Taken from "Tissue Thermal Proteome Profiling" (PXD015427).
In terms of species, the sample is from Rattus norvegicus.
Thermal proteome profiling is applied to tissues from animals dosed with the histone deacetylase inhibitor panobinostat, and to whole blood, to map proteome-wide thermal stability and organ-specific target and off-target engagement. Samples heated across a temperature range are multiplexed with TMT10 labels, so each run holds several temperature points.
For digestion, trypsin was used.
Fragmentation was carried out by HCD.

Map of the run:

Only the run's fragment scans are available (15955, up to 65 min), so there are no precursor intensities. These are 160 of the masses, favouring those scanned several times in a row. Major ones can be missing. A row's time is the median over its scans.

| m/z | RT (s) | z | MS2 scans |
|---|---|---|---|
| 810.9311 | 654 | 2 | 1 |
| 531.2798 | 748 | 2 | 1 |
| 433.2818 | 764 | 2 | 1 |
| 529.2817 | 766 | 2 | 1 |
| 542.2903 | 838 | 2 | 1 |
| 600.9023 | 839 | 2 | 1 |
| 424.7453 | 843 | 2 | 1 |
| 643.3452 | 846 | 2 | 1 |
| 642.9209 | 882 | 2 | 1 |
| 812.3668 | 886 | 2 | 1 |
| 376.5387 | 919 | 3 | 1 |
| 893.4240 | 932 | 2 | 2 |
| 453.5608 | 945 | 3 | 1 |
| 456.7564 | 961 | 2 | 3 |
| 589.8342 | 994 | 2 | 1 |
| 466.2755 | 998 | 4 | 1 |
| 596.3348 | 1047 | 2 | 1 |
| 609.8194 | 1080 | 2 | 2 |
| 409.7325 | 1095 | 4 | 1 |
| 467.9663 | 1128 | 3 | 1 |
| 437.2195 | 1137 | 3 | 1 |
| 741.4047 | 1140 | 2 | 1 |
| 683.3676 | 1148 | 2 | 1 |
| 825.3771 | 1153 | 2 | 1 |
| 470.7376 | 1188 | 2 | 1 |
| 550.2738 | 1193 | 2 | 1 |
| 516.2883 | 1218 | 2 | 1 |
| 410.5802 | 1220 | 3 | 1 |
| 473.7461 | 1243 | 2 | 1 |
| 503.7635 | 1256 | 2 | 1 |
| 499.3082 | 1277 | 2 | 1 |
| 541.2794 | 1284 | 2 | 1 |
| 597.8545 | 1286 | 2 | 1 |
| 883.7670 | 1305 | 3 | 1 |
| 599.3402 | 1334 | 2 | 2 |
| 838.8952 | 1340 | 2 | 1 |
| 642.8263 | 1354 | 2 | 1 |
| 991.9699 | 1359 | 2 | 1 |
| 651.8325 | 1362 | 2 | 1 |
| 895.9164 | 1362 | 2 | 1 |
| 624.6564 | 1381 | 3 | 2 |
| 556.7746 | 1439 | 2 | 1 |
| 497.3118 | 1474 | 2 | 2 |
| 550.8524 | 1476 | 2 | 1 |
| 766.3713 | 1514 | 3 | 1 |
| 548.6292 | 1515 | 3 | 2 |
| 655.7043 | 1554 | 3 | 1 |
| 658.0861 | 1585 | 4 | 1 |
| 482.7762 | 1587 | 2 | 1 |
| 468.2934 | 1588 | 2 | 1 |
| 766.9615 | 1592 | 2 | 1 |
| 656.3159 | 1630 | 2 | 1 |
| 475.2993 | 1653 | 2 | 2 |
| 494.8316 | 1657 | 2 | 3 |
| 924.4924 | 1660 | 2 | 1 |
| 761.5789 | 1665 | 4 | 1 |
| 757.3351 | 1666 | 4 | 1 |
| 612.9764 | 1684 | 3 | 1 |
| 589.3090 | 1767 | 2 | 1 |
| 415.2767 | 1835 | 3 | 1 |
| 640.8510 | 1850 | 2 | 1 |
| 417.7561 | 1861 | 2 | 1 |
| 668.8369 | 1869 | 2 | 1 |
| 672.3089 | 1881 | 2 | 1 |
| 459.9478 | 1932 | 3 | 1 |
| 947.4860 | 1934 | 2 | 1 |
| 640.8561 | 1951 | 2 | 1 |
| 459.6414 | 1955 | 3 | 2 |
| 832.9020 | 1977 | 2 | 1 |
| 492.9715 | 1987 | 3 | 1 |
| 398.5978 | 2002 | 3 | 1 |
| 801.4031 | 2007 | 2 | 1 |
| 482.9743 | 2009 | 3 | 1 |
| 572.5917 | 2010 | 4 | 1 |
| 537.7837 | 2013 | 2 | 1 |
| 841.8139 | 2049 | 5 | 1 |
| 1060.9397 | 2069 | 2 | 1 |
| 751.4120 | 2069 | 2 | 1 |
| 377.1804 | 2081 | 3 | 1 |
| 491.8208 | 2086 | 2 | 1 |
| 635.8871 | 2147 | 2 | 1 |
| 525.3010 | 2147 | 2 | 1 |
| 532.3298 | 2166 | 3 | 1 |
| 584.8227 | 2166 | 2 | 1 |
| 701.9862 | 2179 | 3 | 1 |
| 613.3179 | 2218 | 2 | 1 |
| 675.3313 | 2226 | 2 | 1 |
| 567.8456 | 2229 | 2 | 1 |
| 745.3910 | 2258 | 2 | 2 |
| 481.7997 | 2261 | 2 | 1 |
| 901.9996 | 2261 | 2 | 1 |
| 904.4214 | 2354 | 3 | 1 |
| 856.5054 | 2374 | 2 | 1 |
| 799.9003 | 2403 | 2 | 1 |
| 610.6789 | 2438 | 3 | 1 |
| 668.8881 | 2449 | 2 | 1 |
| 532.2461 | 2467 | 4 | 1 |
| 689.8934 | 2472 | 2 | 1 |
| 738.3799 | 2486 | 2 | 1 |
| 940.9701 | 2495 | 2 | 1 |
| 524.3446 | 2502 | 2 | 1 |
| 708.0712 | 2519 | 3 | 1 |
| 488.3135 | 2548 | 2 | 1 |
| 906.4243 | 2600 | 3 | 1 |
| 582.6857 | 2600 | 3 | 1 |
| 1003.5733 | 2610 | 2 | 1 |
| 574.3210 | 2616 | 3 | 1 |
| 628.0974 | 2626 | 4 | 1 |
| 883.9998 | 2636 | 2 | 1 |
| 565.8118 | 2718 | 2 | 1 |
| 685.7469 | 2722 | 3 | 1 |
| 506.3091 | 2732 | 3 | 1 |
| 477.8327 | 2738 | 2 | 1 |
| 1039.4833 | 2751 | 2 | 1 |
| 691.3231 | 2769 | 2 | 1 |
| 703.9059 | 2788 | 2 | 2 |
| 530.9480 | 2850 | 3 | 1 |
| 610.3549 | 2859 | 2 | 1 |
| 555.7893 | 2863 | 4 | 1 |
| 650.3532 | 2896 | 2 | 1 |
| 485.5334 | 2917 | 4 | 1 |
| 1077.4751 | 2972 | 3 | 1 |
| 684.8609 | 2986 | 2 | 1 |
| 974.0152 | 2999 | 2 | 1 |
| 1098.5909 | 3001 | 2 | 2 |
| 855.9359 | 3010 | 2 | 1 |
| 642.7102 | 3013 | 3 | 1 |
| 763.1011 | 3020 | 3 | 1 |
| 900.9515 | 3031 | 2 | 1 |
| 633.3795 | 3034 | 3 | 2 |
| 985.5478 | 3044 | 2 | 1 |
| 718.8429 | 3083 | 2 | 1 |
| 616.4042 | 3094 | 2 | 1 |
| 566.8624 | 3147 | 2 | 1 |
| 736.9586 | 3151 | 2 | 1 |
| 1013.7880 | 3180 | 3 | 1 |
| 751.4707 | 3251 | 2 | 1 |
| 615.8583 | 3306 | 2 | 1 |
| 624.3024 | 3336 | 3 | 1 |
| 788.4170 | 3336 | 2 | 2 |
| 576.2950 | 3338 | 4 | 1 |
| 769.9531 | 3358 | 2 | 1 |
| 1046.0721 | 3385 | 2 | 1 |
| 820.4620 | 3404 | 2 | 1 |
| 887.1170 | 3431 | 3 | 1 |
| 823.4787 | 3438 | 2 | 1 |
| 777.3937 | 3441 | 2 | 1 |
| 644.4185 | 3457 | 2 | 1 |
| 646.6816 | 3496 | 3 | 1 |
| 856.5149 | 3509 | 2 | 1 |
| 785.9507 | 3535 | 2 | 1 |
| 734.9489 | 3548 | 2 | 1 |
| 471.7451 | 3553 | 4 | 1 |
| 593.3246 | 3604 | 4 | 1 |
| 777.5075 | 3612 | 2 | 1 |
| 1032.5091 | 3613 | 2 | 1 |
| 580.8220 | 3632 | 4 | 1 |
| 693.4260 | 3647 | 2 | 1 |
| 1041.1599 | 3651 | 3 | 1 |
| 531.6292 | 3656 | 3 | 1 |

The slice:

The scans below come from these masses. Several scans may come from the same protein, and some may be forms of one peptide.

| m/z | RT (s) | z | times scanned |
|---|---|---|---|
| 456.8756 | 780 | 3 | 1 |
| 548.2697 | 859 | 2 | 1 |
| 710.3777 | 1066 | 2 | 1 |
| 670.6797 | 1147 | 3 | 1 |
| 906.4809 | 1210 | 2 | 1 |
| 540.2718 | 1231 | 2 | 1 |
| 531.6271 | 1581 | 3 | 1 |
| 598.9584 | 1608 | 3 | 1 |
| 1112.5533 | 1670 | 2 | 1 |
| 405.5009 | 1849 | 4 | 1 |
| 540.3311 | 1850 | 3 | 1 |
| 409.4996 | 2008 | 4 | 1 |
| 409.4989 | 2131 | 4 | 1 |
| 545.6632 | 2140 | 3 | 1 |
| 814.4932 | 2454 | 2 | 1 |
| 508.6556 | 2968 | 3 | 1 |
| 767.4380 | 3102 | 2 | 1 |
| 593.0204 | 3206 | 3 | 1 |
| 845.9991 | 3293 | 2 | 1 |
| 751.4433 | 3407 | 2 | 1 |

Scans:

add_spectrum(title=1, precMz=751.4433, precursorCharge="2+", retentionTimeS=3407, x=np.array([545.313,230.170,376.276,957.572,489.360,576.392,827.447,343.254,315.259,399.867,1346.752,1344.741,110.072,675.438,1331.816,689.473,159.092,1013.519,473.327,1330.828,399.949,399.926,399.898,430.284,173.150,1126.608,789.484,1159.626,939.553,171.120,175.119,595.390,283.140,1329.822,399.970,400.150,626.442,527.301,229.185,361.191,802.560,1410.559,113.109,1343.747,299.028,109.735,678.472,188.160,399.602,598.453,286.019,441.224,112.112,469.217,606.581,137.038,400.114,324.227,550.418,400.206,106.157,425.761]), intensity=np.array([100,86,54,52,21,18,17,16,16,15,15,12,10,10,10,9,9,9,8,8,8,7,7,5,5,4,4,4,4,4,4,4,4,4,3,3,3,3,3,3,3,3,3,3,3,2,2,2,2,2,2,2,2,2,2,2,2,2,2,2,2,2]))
Interpreted peaks: 376.276 y1, 489.360 y2, 675.438 y3, 789.484 y4, 957.572 y6, 1159.626 y8, 343.254 b1, 430.284 b2, 545.313 b3, 827.447 b6, 1013.519 b7, 1126.608 b8, 527.301 b3-H2O, 315.259 a1, 283.140 int. PAN, 469.217 int. PANW, 159.092 Imm-W, 230.170 intact tag
Rank 1: [+229.1629]-LSDPANWLK[+229.1629]
Est. probability: 0.99
From: Cadherin-2 (Cdh2, Q9Z1Y3)

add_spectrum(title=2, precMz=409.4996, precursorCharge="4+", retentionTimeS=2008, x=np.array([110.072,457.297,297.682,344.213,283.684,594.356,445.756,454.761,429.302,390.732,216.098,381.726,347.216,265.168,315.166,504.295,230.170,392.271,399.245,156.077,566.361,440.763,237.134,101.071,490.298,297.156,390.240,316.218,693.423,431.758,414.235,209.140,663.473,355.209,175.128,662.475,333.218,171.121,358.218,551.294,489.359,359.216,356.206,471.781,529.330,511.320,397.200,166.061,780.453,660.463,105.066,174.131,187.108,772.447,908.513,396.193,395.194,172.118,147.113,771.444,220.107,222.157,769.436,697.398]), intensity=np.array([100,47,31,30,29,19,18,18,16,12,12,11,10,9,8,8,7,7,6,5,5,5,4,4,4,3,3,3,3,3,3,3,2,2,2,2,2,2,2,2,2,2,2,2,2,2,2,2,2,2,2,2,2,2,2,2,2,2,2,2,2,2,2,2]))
Interpreted peaks: 529.330 y2, 265.168 y2^2, 471.781 y6^2, 344.213 b1, 457.297 b2, 594.356 b3, 297.682 b3^2, 693.423 b4, 347.216 b4^2, 780.453 b5, 390.732 b5^2, 908.513 b6, 454.761 b6^2, 504.295 b7^2, 511.320 y2-H2O, 381.726 b5-H2O^2, 445.756 b6-H2O^2, 316.218 a1, 429.302 a2, 566.361 a3, 187.108 int. VS, 209.140 int. HV-CO, 216.098 int. SQ, 237.134 int. HV, 297.156 int. VSQ-H2O, 315.166 int. VSQ, 414.235 int. VSQV, 101.071 Imm-Q, 110.072 Imm-H, 230.170 intact tag
Rank 1: [+229.1629]-NLHVSQVVH[+15.9949]K[+229.1629]
Est. probability: 0.90
From: Serine protease inhibitor A3K (Serpina3k, P05545)

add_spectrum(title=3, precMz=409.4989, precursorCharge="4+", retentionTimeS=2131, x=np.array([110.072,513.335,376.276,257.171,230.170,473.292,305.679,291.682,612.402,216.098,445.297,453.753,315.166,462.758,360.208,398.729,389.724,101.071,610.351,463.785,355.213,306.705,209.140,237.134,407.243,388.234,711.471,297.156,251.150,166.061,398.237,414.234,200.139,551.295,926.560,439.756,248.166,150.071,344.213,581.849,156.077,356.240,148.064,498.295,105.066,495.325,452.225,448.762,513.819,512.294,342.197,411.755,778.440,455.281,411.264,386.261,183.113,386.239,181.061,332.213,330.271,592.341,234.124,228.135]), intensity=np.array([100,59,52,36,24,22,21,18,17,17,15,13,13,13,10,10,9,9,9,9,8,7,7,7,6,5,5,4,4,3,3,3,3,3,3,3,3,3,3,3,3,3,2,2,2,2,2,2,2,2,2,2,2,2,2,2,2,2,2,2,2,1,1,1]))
Interpreted peaks: no assignments
Rank 1: not identified

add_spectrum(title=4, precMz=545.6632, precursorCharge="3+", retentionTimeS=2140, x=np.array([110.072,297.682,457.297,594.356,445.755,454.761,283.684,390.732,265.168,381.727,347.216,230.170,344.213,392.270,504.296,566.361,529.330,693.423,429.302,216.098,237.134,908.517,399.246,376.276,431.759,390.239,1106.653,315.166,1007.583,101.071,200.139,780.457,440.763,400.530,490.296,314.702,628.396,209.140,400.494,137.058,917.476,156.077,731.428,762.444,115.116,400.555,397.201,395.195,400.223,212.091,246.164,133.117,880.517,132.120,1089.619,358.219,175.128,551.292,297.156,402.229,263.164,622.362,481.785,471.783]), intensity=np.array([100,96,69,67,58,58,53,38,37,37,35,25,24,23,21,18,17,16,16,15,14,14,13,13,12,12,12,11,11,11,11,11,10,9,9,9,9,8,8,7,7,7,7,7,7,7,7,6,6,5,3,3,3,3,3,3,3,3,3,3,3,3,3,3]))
Same neutral mass as scan 2, at another charge, but 2 min later. The peaks in common include that scan's b5, b5^2, b6, b6^2, b7^2, y2, y2^2 and y6^2.
Interpreted peaks: 376.276 y1, 529.330 y2, 265.168 y2^2, 628.396 y3, 314.702 y3^2, 471.783 y6^2, 344.213 b1, 457.297 b2, 594.356 b3, 297.682 b3^2, 693.423 b4, 347.216 b4^2, 780.457 b5, 390.732 b5^2, 908.517 b6, 454.761 b6^2, 1007.583 b7, 504.296 b7^2, 1106.653 b8, 762.444 b5-H2O, 381.727 b5-H2O^2, 445.755 b6-H2O^2, 1089.619 b8-NH3, 429.302 a2, 566.361 a3, 880.517 a6, 209.140 int. HV-CO, 216.098 int. SQ, 237.134 int. HV, 297.156 int. VSQ-H2O, 315.166 int. VSQ, 101.071 Imm-Q, 110.072 Imm-H, 230.170 intact tag
Rank 1: [+229.1629]-NLHVSQVVH[+15.9949]K[+229.1629]
Est. probability: 0.90
From: Serine protease inhibitor A3K (Serpina3k, P05545)

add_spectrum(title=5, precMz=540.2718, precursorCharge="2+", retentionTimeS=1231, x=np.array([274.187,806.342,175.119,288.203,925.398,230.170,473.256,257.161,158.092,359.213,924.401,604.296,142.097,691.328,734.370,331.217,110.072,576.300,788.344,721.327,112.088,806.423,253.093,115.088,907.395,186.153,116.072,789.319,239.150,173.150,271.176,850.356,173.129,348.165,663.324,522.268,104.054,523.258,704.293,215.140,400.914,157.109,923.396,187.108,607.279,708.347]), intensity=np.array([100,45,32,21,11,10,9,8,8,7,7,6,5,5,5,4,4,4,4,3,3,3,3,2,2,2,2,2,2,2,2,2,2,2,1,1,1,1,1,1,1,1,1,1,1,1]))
Interpreted peaks: 175.119 y1, 274.187 y2, 721.327 y6, 359.213 b1, 473.256 b2, 604.296 b3, 691.328 b4, 157.109 y1-H2O, 158.092 y1-NH3, 257.161 y2-NH3, 788.344 b5-H2O, 331.217 a1, 576.300 a3, 104.054 Imm-M, 112.088 Imm-R-NH3, 230.170 intact tag
Rank 1: [+229.1629]-ENMSDVR
Est. probability: 0.99
From: WDFY family member 4 (Wdfy4, D4A748)

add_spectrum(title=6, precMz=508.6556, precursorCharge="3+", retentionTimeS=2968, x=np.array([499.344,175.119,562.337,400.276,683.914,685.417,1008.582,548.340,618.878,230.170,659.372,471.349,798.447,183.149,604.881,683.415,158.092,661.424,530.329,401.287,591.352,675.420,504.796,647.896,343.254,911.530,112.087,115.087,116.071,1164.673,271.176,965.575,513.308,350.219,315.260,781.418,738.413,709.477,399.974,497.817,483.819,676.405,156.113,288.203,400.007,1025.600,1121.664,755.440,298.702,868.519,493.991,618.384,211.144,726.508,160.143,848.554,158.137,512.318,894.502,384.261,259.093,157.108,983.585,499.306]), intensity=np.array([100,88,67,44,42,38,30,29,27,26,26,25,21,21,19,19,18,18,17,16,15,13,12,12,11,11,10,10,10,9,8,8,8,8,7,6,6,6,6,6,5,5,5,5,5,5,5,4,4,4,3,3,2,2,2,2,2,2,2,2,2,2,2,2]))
Interpreted peaks: 175.119 y1, 288.203 y2, 401.287 y3, 530.329 y4, 659.372 y5, 513.308 y8^2, 591.352 y10^2, 343.254 b1, 400.276 b2, 499.344 b3, 709.477 b5, 497.817 b7^2, 562.337 b8^2, 618.878 b9^2, 675.420 b10^2, 157.108 y1-H2O, 158.092 y1-NH3, 271.176 y2-NH3, 384.261 y3-NH3, 512.318 y4-H2O, 798.447 y6-NH3, 911.530 y7-NH3, 1008.582 y8-NH3, 504.796 y8-NH3^2, 1164.673 y10-NH3, 848.554 b6-NH3, 315.260 a1, 471.349 a3, 183.149 int. PI-CO, 211.144 int. PI, 259.093 int. EE, 738.413 int. PIREEL, 112.087 Imm-R-NH3, 230.170 intact tag
Rank 1: [+229.1629]-LGVPIREELLR
Est. probability: 0.99
From: Na(+)/H(+) exchange regulatory cofactor NHE-RF1 (Nherf1, Q9JJ19)

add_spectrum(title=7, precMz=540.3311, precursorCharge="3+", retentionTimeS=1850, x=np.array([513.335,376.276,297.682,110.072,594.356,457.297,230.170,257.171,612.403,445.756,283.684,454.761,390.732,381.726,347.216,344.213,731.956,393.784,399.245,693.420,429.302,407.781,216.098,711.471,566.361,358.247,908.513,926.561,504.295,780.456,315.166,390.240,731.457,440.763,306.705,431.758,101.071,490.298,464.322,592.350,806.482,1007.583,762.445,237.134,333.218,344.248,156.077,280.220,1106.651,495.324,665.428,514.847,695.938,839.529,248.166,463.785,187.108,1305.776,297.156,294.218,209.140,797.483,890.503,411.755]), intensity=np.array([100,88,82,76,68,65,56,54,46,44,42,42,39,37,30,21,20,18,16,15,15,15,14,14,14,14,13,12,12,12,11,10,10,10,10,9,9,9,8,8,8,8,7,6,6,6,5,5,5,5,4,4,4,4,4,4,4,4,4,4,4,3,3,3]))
Compared with scan 4, the neutral mass is about 16.00 Da lighter. Shared peaks include scan 4's b5, b5^2, b6, b6^2, b7, b7^2, b8 and y1. Shifted by that mass, divided by the ion's charge: that scan's y2 to 513.335, y2^2 to 257.171, y3 to 612.403, y3^2 to 306.705, y6^2 to 463.785.
Interpreted peaks: 376.276 y1, 513.335 y2, 257.171 y2^2, 612.403 y3, 306.705 y3^2, 711.471 y4, 839.529 y5, 926.561 y6, 463.785 y6^2, 344.213 b1, 457.297 b2, 594.356 b3, 297.682 b3^2, 693.420 b4, 347.216 b4^2, 780.456 b5, 390.732 b5^2, 908.513 b6, 454.761 b6^2, 1007.583 b7, 504.295 b7^2, 1106.651 b8, 495.324 y2-H2O, 411.755 y5-NH3^2, 762.445 b5-H2O, 381.726 b5-H2O^2, 890.503 b6-H2O, 445.756 b6-H2O^2, 429.302 a2, 566.361 a3, 665.428 a4, 187.108 int. VS, 209.140 int. HV-CO, 216.098 int. SQ, 237.134 int. HV, 297.156 int. VSQ-H2O, 315.166 int. VSQ, 101.071 Imm-Q, 110.072 Imm-H, 230.170 intact tag
Rank 1: [+229.1629]-NLHVSQVVHK[+229.1629]
Est. probability: 0.99
From: Serine protease inhibitor A3K (Serpina3k, P05545)

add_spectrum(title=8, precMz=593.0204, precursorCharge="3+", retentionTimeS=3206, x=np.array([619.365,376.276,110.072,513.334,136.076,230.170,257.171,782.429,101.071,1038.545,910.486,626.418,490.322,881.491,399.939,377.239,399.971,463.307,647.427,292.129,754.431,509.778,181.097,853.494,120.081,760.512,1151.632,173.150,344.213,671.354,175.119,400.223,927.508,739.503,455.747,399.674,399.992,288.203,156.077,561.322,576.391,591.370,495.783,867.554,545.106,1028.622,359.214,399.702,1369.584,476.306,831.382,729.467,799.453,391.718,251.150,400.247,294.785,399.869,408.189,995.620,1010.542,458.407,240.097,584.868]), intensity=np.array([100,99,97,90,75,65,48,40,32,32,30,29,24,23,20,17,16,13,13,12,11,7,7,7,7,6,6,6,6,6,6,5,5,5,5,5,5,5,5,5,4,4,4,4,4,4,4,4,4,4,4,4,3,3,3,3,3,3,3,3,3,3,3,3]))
Interpreted peaks: 376.276 y1, 513.334 y2, 257.171 y2^2, 626.418 y3, 739.503 y4, 867.554 y5, 995.620 y6, 377.239 b1, 490.322 b2, 619.365 b3, 782.429 b4, 910.486 b5, 1038.545 b6, 1151.632 b7, 591.370 a3, 754.431 a4, 251.150 int. IH, 292.129 int. YQ, 101.071 Imm-Q, 110.072 Imm-H, 120.081 Imm-F, 136.076 Imm-Y, 230.170 intact tag
Rank 1: [+229.1629]-FLEYQQLIHK[+229.1629]
Est. probability: 0.99
From: WDFY family member 4 (Wdfy4, D4A748)

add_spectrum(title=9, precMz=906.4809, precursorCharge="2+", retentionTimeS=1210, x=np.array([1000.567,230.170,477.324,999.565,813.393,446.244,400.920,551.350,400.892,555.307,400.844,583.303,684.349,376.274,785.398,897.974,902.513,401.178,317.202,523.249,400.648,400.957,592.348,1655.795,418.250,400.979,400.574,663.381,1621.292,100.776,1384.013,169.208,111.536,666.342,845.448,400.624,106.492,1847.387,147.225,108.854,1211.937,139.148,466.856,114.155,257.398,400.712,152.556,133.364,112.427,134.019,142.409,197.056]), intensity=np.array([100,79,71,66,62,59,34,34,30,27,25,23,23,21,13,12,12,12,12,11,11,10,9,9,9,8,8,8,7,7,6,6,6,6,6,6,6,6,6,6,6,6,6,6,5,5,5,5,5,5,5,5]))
Interpreted peaks: 376.274 y1, 477.324 y2, 592.348 y3, 663.381 y4, 902.513 y7, 999.565 y8, 317.202 b1, 446.244 b2, 583.303 b3, 684.349 b4, 813.393 b5, 666.342 b4-H2O, 418.250 a2, 555.307 a3, 785.398 a5, 897.974 precursor-NH3^2, 523.249 int. PPAAAD, 230.170 intact tag
Rank 1: [+229.1629]-SEHTEPPAAADTK[+229.1629]
Est. probability: 0.99
From: Na(+)/H(+) exchange regulatory cofactor NHE-RF1 (Nherf1, Q9JJ19)

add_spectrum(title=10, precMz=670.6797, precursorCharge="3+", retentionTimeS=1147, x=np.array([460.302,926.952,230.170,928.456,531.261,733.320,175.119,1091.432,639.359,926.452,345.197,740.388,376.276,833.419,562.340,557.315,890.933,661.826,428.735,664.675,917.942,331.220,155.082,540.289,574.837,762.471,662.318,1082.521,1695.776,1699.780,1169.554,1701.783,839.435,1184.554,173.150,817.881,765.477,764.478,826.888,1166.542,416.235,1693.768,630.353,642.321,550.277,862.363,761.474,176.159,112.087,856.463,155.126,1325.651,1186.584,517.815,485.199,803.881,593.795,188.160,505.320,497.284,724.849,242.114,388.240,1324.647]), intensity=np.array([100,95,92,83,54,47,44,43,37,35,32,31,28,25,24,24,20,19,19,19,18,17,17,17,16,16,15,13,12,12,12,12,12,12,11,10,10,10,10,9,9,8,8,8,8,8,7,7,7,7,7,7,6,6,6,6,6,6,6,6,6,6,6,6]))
Interpreted peaks: 376.276 y1, 505.320 y2, 562.340 y3, 460.302 y4^2, 517.815 y5^2, 574.837 y6^2, 639.359 y7^2, 740.388 y9^2, 833.419 y11^2, 345.197 b1, 416.235 b2, 531.261 b3, 733.320 b5, 862.363 b6, 1091.432 b8, 724.849 b9^2, 817.881 b11^2, 630.353 y7-H2O^2, 388.240 a2, 664.675 precursor-H2O^3, 230.170 intact tag
Rank 1: [+229.1629]-DADSDENDK[+229.1629]GEK[+229.1629]
Est. probability: 0.99
From: Pumilio homolog 1 (Pum1, A6ISP6)

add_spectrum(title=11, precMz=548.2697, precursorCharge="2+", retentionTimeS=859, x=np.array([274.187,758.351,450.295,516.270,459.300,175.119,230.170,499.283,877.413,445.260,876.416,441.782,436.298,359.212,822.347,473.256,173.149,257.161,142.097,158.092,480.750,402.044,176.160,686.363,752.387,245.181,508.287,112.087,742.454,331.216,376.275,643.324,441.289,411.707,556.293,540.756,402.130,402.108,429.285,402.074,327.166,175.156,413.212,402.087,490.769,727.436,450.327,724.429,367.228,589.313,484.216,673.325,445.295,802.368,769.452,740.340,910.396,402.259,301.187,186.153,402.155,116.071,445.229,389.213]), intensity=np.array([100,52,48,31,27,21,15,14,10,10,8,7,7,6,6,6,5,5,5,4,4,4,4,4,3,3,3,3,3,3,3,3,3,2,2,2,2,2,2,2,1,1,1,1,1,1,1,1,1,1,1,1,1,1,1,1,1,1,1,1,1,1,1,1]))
Compared with scan 5, the neutral mass is about 16.00 Da heavier. The peaks in common include scan 5's b1, b2, y1 and y2.
Interpreted peaks: 175.119 y1, 274.187 y2, 389.213 y3, 359.212 b1, 473.256 b2, 822.347 b5, 158.092 y1-NH3, 257.161 y2-NH3, 673.325 y6-CH4SO, 556.293 b3-CH4SO, 643.324 b4-CH4SO, 758.351 b5-CH4SO, 331.216 a1, 445.260 a2, 516.270 precursor-CH4SO^2, 112.087 Imm-R-NH3, 230.170 intact tag
Rank 1: [+229.1629]-ENM[+15.9949]SDVR
Est. probability: 0.98
From: WDFY family member 4 (Wdfy4, D4A748)

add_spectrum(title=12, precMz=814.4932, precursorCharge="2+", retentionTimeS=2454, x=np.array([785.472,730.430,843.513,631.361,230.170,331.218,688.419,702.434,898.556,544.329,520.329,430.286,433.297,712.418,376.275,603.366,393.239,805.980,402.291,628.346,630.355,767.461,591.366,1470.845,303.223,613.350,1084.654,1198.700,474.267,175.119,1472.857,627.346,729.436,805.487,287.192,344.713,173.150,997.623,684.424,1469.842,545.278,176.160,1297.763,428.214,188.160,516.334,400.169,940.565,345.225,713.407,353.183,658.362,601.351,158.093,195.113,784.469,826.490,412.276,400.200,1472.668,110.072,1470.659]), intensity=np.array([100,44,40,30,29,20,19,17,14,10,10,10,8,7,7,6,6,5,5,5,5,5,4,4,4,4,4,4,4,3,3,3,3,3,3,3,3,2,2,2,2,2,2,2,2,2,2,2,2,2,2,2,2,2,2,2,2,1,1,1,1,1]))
Interpreted peaks: 376.275 y1, 433.297 y2, 520.329 y3, 591.366 y4, 688.419 y5, 785.472 y6, 393.239 y6^2, 898.556 y7, 997.623 y8, 1084.654 y9, 1198.700 y10, 1297.763 y11, 331.218 b1, 430.286 b2, 544.329 b3, 631.361 b4, 730.430 b5, 843.513 b6, 940.565 b7, 767.461 y6-H2O, 412.276 b2-H2O, 613.350 b4-H2O, 712.418 b5-H2O, 713.407 b5-NH3, 826.490 b6-NH3, 303.223 a1, 402.291 a2, 516.334 a3, 603.366 a4, 702.434 a5, 805.487 precursor-H2O^2, 805.980 precursor-NH3^2, 195.113 int. PP, 353.183 int. PPAS, 230.170 intact tag
Rank 1: [+229.1629]-TVNSVLPPASGK[+229.1629]
Est. probability: 0.99
From: Treacher Collins Franceschetti syndrome 1, homolog (Predicted), isoform CRA_a (Tcof1_predicted, A6IXE0)

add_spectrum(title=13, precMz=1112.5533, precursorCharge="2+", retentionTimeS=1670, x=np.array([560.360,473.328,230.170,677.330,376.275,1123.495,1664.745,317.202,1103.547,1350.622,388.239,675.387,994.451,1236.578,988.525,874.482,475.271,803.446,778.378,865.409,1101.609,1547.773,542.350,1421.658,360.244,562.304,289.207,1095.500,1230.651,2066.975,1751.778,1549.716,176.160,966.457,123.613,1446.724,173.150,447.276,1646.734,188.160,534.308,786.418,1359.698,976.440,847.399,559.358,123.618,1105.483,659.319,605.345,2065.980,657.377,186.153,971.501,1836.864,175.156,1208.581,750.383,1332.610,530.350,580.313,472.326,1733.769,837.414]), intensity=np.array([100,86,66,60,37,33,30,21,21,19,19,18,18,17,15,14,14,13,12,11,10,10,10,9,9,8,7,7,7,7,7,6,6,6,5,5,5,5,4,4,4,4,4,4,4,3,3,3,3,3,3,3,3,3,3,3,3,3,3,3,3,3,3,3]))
Interpreted peaks: 376.275 y1, 473.328 y2, 560.360 y3, 675.387 y4, 803.446 y5, 874.482 y6, 988.525 y7, 1101.609 y8, 1230.651 y9, 1359.698 y10, 1446.724 y11, 1547.773 y12, 1836.864 y15, 317.202 b1, 388.239 b2, 475.271 b3, 562.304 b4, 677.330 b5, 778.378 b6, 865.409 b7, 994.451 b8, 1123.495 b9, 1236.578 b10, 1350.622 b11, 1421.658 b12, 1549.716 b13, 1664.745 b14, 1751.778 b15, 542.350 y3-H2O, 657.377 y4-H2O, 786.418 y5-NH3, 971.501 y7-NH3, 659.319 b5-H2O, 847.399 b7-H2O, 976.440 b8-H2O, 1105.483 b9-H2O, 1332.610 b11-H2O, 1646.734 b14-H2O, 1733.769 b15-H2O, 289.207 a1, 360.244 a2, 447.276 a3, 534.308 a4, 750.383 a6, 837.414 a7, 966.457 a8, 1095.500 a9, 1208.581 a10, 1103.547 precursor-H2O^2, 230.170 intact tag
Rank 1: [+229.1629]-SASSDTSEELNAQDSPK[+229.1629]
Est. probability: 0.99
From: Na(+)/H(+) exchange regulatory cofactor NHE-RF1 (Nherf1, Q9JJ19)

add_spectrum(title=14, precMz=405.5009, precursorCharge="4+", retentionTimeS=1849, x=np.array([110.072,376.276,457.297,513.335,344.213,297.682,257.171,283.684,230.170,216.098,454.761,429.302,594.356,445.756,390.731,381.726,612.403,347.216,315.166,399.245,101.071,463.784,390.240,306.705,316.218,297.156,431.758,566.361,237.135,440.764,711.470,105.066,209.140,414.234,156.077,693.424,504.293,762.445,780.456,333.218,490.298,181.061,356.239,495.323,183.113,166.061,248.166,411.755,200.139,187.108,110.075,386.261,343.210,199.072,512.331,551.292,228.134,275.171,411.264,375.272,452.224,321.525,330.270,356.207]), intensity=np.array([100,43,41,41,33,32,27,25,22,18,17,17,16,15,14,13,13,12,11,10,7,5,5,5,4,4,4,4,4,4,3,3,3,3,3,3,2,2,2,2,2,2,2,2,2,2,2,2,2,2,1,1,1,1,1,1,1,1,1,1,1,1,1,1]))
The same neutral mass as scan 7, in a different charge state and at about the same time. The peaks in common include that scan's b7^2, y1, y2, y2^2, y3, y3^2, y4 and y6^2.
Interpreted peaks: 376.276 y1, 513.335 y2, 257.171 y2^2, 612.403 y3, 306.705 y3^2, 711.470 y4, 356.239 y4^2, 463.784 y6^2, 344.213 b1, 457.297 b2, 594.356 b3, 297.682 b3^2, 693.424 b4, 347.216 b4^2, 780.456 b5, 390.731 b5^2, 454.761 b6^2, 504.293 b7^2, 495.323 y2-H2O, 411.755 y5-NH3^2, 762.445 b5-H2O, 381.726 b5-H2O^2, 445.756 b6-H2O^2, 316.218 a1, 429.302 a2, 566.361 a3, 187.108 int. VS, 200.139 int. QV-CO, 209.140 int. HV-CO, 216.098 int. SQ, 228.134 int. QV, 237.135 int. HV, 297.156 int. VSQ-H2O, 315.166 int. VSQ, 414.234 int. VSQV, 452.224 int. HVSQ, 101.071 Imm-Q, 110.072 Imm-H, 230.170 intact tag
Rank 1: [+229.1629]-NLHVSQVVHK[+229.1629]
Est. probability: 0.99
From: Serine protease inhibitor A3K (Serpina3k, P05545)

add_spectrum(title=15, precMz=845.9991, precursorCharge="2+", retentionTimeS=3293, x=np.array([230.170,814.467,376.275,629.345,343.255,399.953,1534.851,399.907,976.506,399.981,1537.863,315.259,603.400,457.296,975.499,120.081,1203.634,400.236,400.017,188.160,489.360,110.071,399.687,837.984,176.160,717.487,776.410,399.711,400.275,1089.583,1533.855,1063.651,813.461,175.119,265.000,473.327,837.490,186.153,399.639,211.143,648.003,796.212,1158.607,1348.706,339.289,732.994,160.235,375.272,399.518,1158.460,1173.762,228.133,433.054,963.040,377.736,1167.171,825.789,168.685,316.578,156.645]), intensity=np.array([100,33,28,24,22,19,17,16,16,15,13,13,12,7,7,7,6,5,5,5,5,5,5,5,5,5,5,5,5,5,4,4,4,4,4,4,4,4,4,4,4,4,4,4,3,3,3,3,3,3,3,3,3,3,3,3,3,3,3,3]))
Interpreted peaks: 376.275 y1, 489.360 y2, 603.400 y3, 343.255 b1, 457.296 b2, 629.345 b4, 776.410 b5, 975.499 b7, 315.259 a1, 837.490 precursor-NH3^2, 120.081 Imm-F, 230.170 intact tag, 837.984 precursor-NH3^2 iso1
Rank 1: [+229.1629]-LNGDFAQLNLK[+229.1629]
Est. probability: 0.95
From: Cadherin-2 (Cdh2, Q9Z1Y3)

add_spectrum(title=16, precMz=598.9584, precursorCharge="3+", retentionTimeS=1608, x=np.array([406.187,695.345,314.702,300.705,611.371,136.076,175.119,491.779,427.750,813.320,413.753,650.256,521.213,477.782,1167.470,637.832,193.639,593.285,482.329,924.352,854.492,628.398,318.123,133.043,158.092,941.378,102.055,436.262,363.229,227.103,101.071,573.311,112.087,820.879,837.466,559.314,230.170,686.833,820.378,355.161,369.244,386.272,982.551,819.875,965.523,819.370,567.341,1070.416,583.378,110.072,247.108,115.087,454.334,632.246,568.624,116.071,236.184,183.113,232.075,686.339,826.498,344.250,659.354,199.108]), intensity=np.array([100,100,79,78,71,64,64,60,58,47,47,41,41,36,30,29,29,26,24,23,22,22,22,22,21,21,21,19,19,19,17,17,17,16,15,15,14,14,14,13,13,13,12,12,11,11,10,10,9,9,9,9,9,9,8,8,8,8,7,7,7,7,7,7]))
Interpreted peaks: 175.119 y1, 406.187 y3, 521.213 y4, 650.256 y5, 813.320 y6, 941.378 y7, 1070.416 y8, 1167.470 y9, 386.272 b1, 193.639 b1^2, 628.398 b3, 314.702 b3^2, 363.229 b4^2, 854.492 b5, 427.750 b5^2, 982.551 b6, 491.779 b6^2, 573.311 b7^2, 637.832 b8^2, 695.345 b9^2, 158.092 y1-NH3, 318.123 y2-NH3, 632.246 y5-H2O, 924.352 y7-NH3, 482.329 b2-NH3, 611.371 b3-NH3, 837.466 b5-NH3, 965.523 b6-NH3, 686.339 b9-H2O^2, 686.833 b9-NH3^2, 826.498 a5, 593.285 precursor-NH3^3, 199.108 int. EP-CO, 227.103 int. EP, 232.075 int. AC[+57.0215], 355.161 int. PEQ, 101.071 Imm-Q, 102.055 Imm-E, 112.087 Imm-R-NH3, 133.043 Imm-C(cam), 136.076 Imm-Y, 230.170 intact tag
Rank 1: [+229.1629]-RLEPEQYEDAC[+57.0215]R
Est. probability: 0.99
From: Phospholipid-transporting ATPase (Atp11a, D4A7K5)

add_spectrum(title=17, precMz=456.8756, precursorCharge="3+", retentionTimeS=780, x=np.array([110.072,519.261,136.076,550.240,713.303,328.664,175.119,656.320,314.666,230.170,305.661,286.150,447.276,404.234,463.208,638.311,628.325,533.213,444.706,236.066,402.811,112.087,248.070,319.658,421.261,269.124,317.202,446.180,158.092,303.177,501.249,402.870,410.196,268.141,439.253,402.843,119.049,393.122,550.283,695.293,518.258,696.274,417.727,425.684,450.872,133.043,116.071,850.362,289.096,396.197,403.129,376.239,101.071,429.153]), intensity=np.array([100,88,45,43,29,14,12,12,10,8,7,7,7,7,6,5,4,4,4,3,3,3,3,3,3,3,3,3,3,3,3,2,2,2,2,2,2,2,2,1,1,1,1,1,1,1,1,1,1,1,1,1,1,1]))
Interpreted peaks: 175.119 y1, 303.177 y2, 463.208 y3, 550.240 y4, 713.303 y5, 850.362 y6, 425.684 y6^2, 317.202 b1, 404.234 b2, 519.261 b3, 656.320 b4, 328.664 b4^2, 410.196 b5^2, 158.092 y1-NH3, 286.150 y2-NH3, 446.180 y3-NH3, 533.213 y4-NH3, 695.293 y5-H2O, 696.274 y5-NH3, 501.249 b3-H2O, 638.311 b4-H2O, 319.658 b4-H2O^2, 444.706 b6-H2O^2, 376.239 a2, 628.325 a4, 450.872 precursor-H2O^3, 248.070 int. SC[+57.0215], 289.096 int. C[+57.0215]Q, 101.071 Imm-Q, 110.072 Imm-H, 112.087 Imm-R-NH3, 133.043 Imm-C(cam), 136.076 Imm-Y, 230.170 intact tag
Rank 1: [+229.1629]-SSDHYSC[+57.0215]QR
Est. probability: 0.99
From: WDFY family member 4 (Wdfy4, D4A748)

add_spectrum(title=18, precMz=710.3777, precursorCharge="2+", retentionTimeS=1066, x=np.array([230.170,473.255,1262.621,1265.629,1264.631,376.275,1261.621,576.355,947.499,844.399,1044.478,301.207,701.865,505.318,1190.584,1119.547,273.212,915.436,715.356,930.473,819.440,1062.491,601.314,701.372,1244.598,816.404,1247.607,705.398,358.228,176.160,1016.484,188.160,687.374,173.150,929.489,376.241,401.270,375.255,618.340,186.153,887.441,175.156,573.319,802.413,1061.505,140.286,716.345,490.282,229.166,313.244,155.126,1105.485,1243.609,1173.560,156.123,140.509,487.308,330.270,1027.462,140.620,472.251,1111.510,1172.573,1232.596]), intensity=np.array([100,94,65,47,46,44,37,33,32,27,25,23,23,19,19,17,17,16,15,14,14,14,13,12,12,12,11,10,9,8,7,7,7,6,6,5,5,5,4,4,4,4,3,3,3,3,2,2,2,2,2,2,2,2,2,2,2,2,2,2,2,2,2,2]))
Interpreted peaks: 376.275 y1, 505.318 y2, 576.355 y3, 705.398 y4, 819.440 y5, 947.499 y6, 1119.547 y8, 301.207 b1, 358.228 b2, 473.255 b3, 601.314 b4, 715.356 b5, 844.399 b6, 915.436 b7, 1044.478 b8, 487.308 y2-H2O, 802.413 y5-NH3, 929.489 y6-H2O, 930.473 y6-NH3, 1027.462 b8-NH3, 273.212 a1, 573.319 a4, 816.404 a6, 887.441 a7, 1016.484 a8, 701.372 precursor-H2O^2, 701.865 precursor-NH3^2, 230.170 intact tag
Rank 1: [+229.1629]-AGDQNEAEK[+229.1629]
Est. probability: 0.99
From: Na(+)/H(+) exchange regulatory cofactor NHE-RF1 (Nherf1, Q9JJ19)

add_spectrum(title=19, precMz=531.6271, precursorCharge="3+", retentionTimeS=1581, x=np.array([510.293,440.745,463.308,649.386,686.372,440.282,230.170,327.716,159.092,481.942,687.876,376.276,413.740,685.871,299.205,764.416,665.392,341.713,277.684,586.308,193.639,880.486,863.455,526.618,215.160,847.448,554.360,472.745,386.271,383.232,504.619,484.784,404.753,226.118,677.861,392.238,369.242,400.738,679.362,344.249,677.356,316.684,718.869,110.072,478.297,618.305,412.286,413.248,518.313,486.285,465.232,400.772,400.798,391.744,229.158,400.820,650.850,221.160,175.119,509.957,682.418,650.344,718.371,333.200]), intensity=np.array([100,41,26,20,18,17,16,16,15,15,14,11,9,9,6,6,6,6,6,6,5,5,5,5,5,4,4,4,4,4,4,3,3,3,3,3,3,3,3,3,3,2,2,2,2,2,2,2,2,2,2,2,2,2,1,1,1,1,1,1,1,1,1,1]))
Interpreted peaks: 376.276 y1, 463.308 y2, 649.386 y3, 764.416 y4, 386.271 b1, 193.639 b1^2, 229.158 b2^2, 554.360 b3, 277.684 b3^2, 682.418 b4, 341.713 b4^2, 472.745 b6^2, 316.684 y3-NH3^2, 847.448 y5-CH4SO, 440.282 b2-NH3, 665.392 b4-NH3, 333.200 b4-NH3^2, 880.486 b6-CH4SO, 510.293 precursor-CH4SO^3, 159.092 Imm-W, 230.170 intact tag
Rank 1: [+229.1629]-RAPQM[+15.9949]DWSK[+229.1629]
Est. probability: 0.99
From: Na(+)/H(+) exchange regulatory cofactor NHE-RF1 (Nherf1, Q9JJ19)

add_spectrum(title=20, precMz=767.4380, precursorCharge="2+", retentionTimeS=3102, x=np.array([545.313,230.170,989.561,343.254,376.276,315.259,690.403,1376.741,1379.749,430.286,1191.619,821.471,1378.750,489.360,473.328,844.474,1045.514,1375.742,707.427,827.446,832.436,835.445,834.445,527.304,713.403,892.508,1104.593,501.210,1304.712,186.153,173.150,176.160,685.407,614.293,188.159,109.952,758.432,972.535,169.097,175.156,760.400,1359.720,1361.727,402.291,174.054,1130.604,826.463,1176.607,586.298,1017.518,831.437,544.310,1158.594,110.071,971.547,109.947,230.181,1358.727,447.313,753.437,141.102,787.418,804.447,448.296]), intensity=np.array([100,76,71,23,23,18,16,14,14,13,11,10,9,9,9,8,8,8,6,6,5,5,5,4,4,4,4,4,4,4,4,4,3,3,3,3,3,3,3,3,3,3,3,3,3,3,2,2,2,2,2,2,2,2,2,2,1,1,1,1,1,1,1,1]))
Against scan 1, the neutral mass is about 31.99 Da heavier. The peaks in common include that scan's b1, b2, b3, b6, y1 and y2. Moved by the same mass: scan 1's b7 to 1045.514, b8 to 1158.594, y3 to 707.427, y4 to 821.471, y6 to 989.561.
Interpreted peaks: 376.276 y1, 489.360 y2, 707.427 y3, 821.471 y4, 892.508 y5, 989.561 y6, 1104.593 y7, 1191.619 y8, 343.254 b1, 430.286 b2, 545.313 b3, 713.403 b5, 827.446 b6, 1045.514 b7, 1158.594 b8, 690.403 y3-NH3, 804.447 y4-NH3, 972.535 y6-NH3, 527.304 b3-H2O, 315.259 a1, 402.291 a2, 685.407 a5, 1017.518 a7, 1130.604 a8, 758.432 precursor-H2O^2, 141.102 int. PA-CO, 169.097 int. PA, 501.210 int. PANW[+31.9898], 614.293 int. PANW[+31.9898]L, 230.170 intact tag
Rank 1: [+229.1629]-LSDPANW[+31.9898]LK[+229.1629]
Est. probability: 0.90
From: Cadherin-2 (Cdh2, Q9Z1Y3)

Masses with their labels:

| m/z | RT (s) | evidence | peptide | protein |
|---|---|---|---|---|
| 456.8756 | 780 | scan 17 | [+229.1629]-SSDHYSC[+57.0215]QR | Wdfy4 |
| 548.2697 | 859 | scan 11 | [+229.1629]-ENM[+15.9949]SDVR | Wdfy4 |
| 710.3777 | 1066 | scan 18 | [+229.1629]-AGDQNEAEK[+229.1629] | Nherf1 |
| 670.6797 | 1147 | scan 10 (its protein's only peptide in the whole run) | [+229.1629]-DADSDENDK[+229.1629]GEK[+229.1629] | Pum1 (rests on one peptide) |
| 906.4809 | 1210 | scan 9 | [+229.1629]-SEHTEPPAAADTK[+229.1629] | Nherf1 |
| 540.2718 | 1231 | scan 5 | [+229.1629]-ENMSDVR | Wdfy4 |
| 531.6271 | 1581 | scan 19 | [+229.1629]-RAPQM[+15.9949]DWSK[+229.1629] | Nherf1 |
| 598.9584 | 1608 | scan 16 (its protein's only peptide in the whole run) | [+229.1629]-RLEPEQYEDAC[+57.0215]R | Atp11a (rests on one peptide) |
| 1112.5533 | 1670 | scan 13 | [+229.1629]-SASSDTSEELNAQDSPK[+229.1629] | Nherf1 |
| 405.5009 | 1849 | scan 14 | [+229.1629]-NLHVSQVVHK[+229.1629] | Serpina3k |
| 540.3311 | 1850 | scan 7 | [+229.1629]-NLHVSQVVHK[+229.1629] | Serpina3k |
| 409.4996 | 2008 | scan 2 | [+229.1629]-NLHVSQVVH[+15.9949]K[+229.1629] | Serpina3k |
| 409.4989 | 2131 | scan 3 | no label | - |
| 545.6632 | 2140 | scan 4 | [+229.1629]-NLHVSQVVH[+15.9949]K[+229.1629] | Serpina3k |
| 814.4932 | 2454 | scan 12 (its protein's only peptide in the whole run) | [+229.1629]-TVNSVLPPASGK[+229.1629] | Treacher Collins Franceschetti syndrome 1, homolog (Predicted), isoform CRA_a (A6IXE0) (rests on one peptide) |
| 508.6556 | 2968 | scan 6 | [+229.1629]-LGVPIREELLR | Nherf1 |
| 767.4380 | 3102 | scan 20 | [+229.1629]-LSDPANW[+31.9898]LK[+229.1629] | Cdh2 |
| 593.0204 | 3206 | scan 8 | [+229.1629]-FLEYQQLIHK[+229.1629] | Wdfy4 |
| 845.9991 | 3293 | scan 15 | [+229.1629]-LNGDFAQLNLK[+229.1629] | Cdh2 |
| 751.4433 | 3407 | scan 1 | [+229.1629]-LSDPANWLK[+229.1629] | Cdh2 |

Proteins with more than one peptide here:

- Scans 1, 15 and 20: 2 peptides of Cadherin-2 (Cdh2, Q9Z1Y3). These scans cover residues 537-545 and 657-667 of its 906 residues.
- Scans 5, 8, 11 and 17: 3 peptides of WDFY family member 4 (Wdfy4, D4A748). These scans cover residues 51-60, 2456-2464 and 2685-2691 of its 3187 residues.
- Scans 6, 9, 13, 18 and 19: 5 peptides of Na(+)/H(+) exchange regulatory cofactor NHE-RF1 (Nherf1, Q9JJ19). These scans cover residues 102-112, 117-129, 131-139, 285-301 and 340-348 of its 356 residues.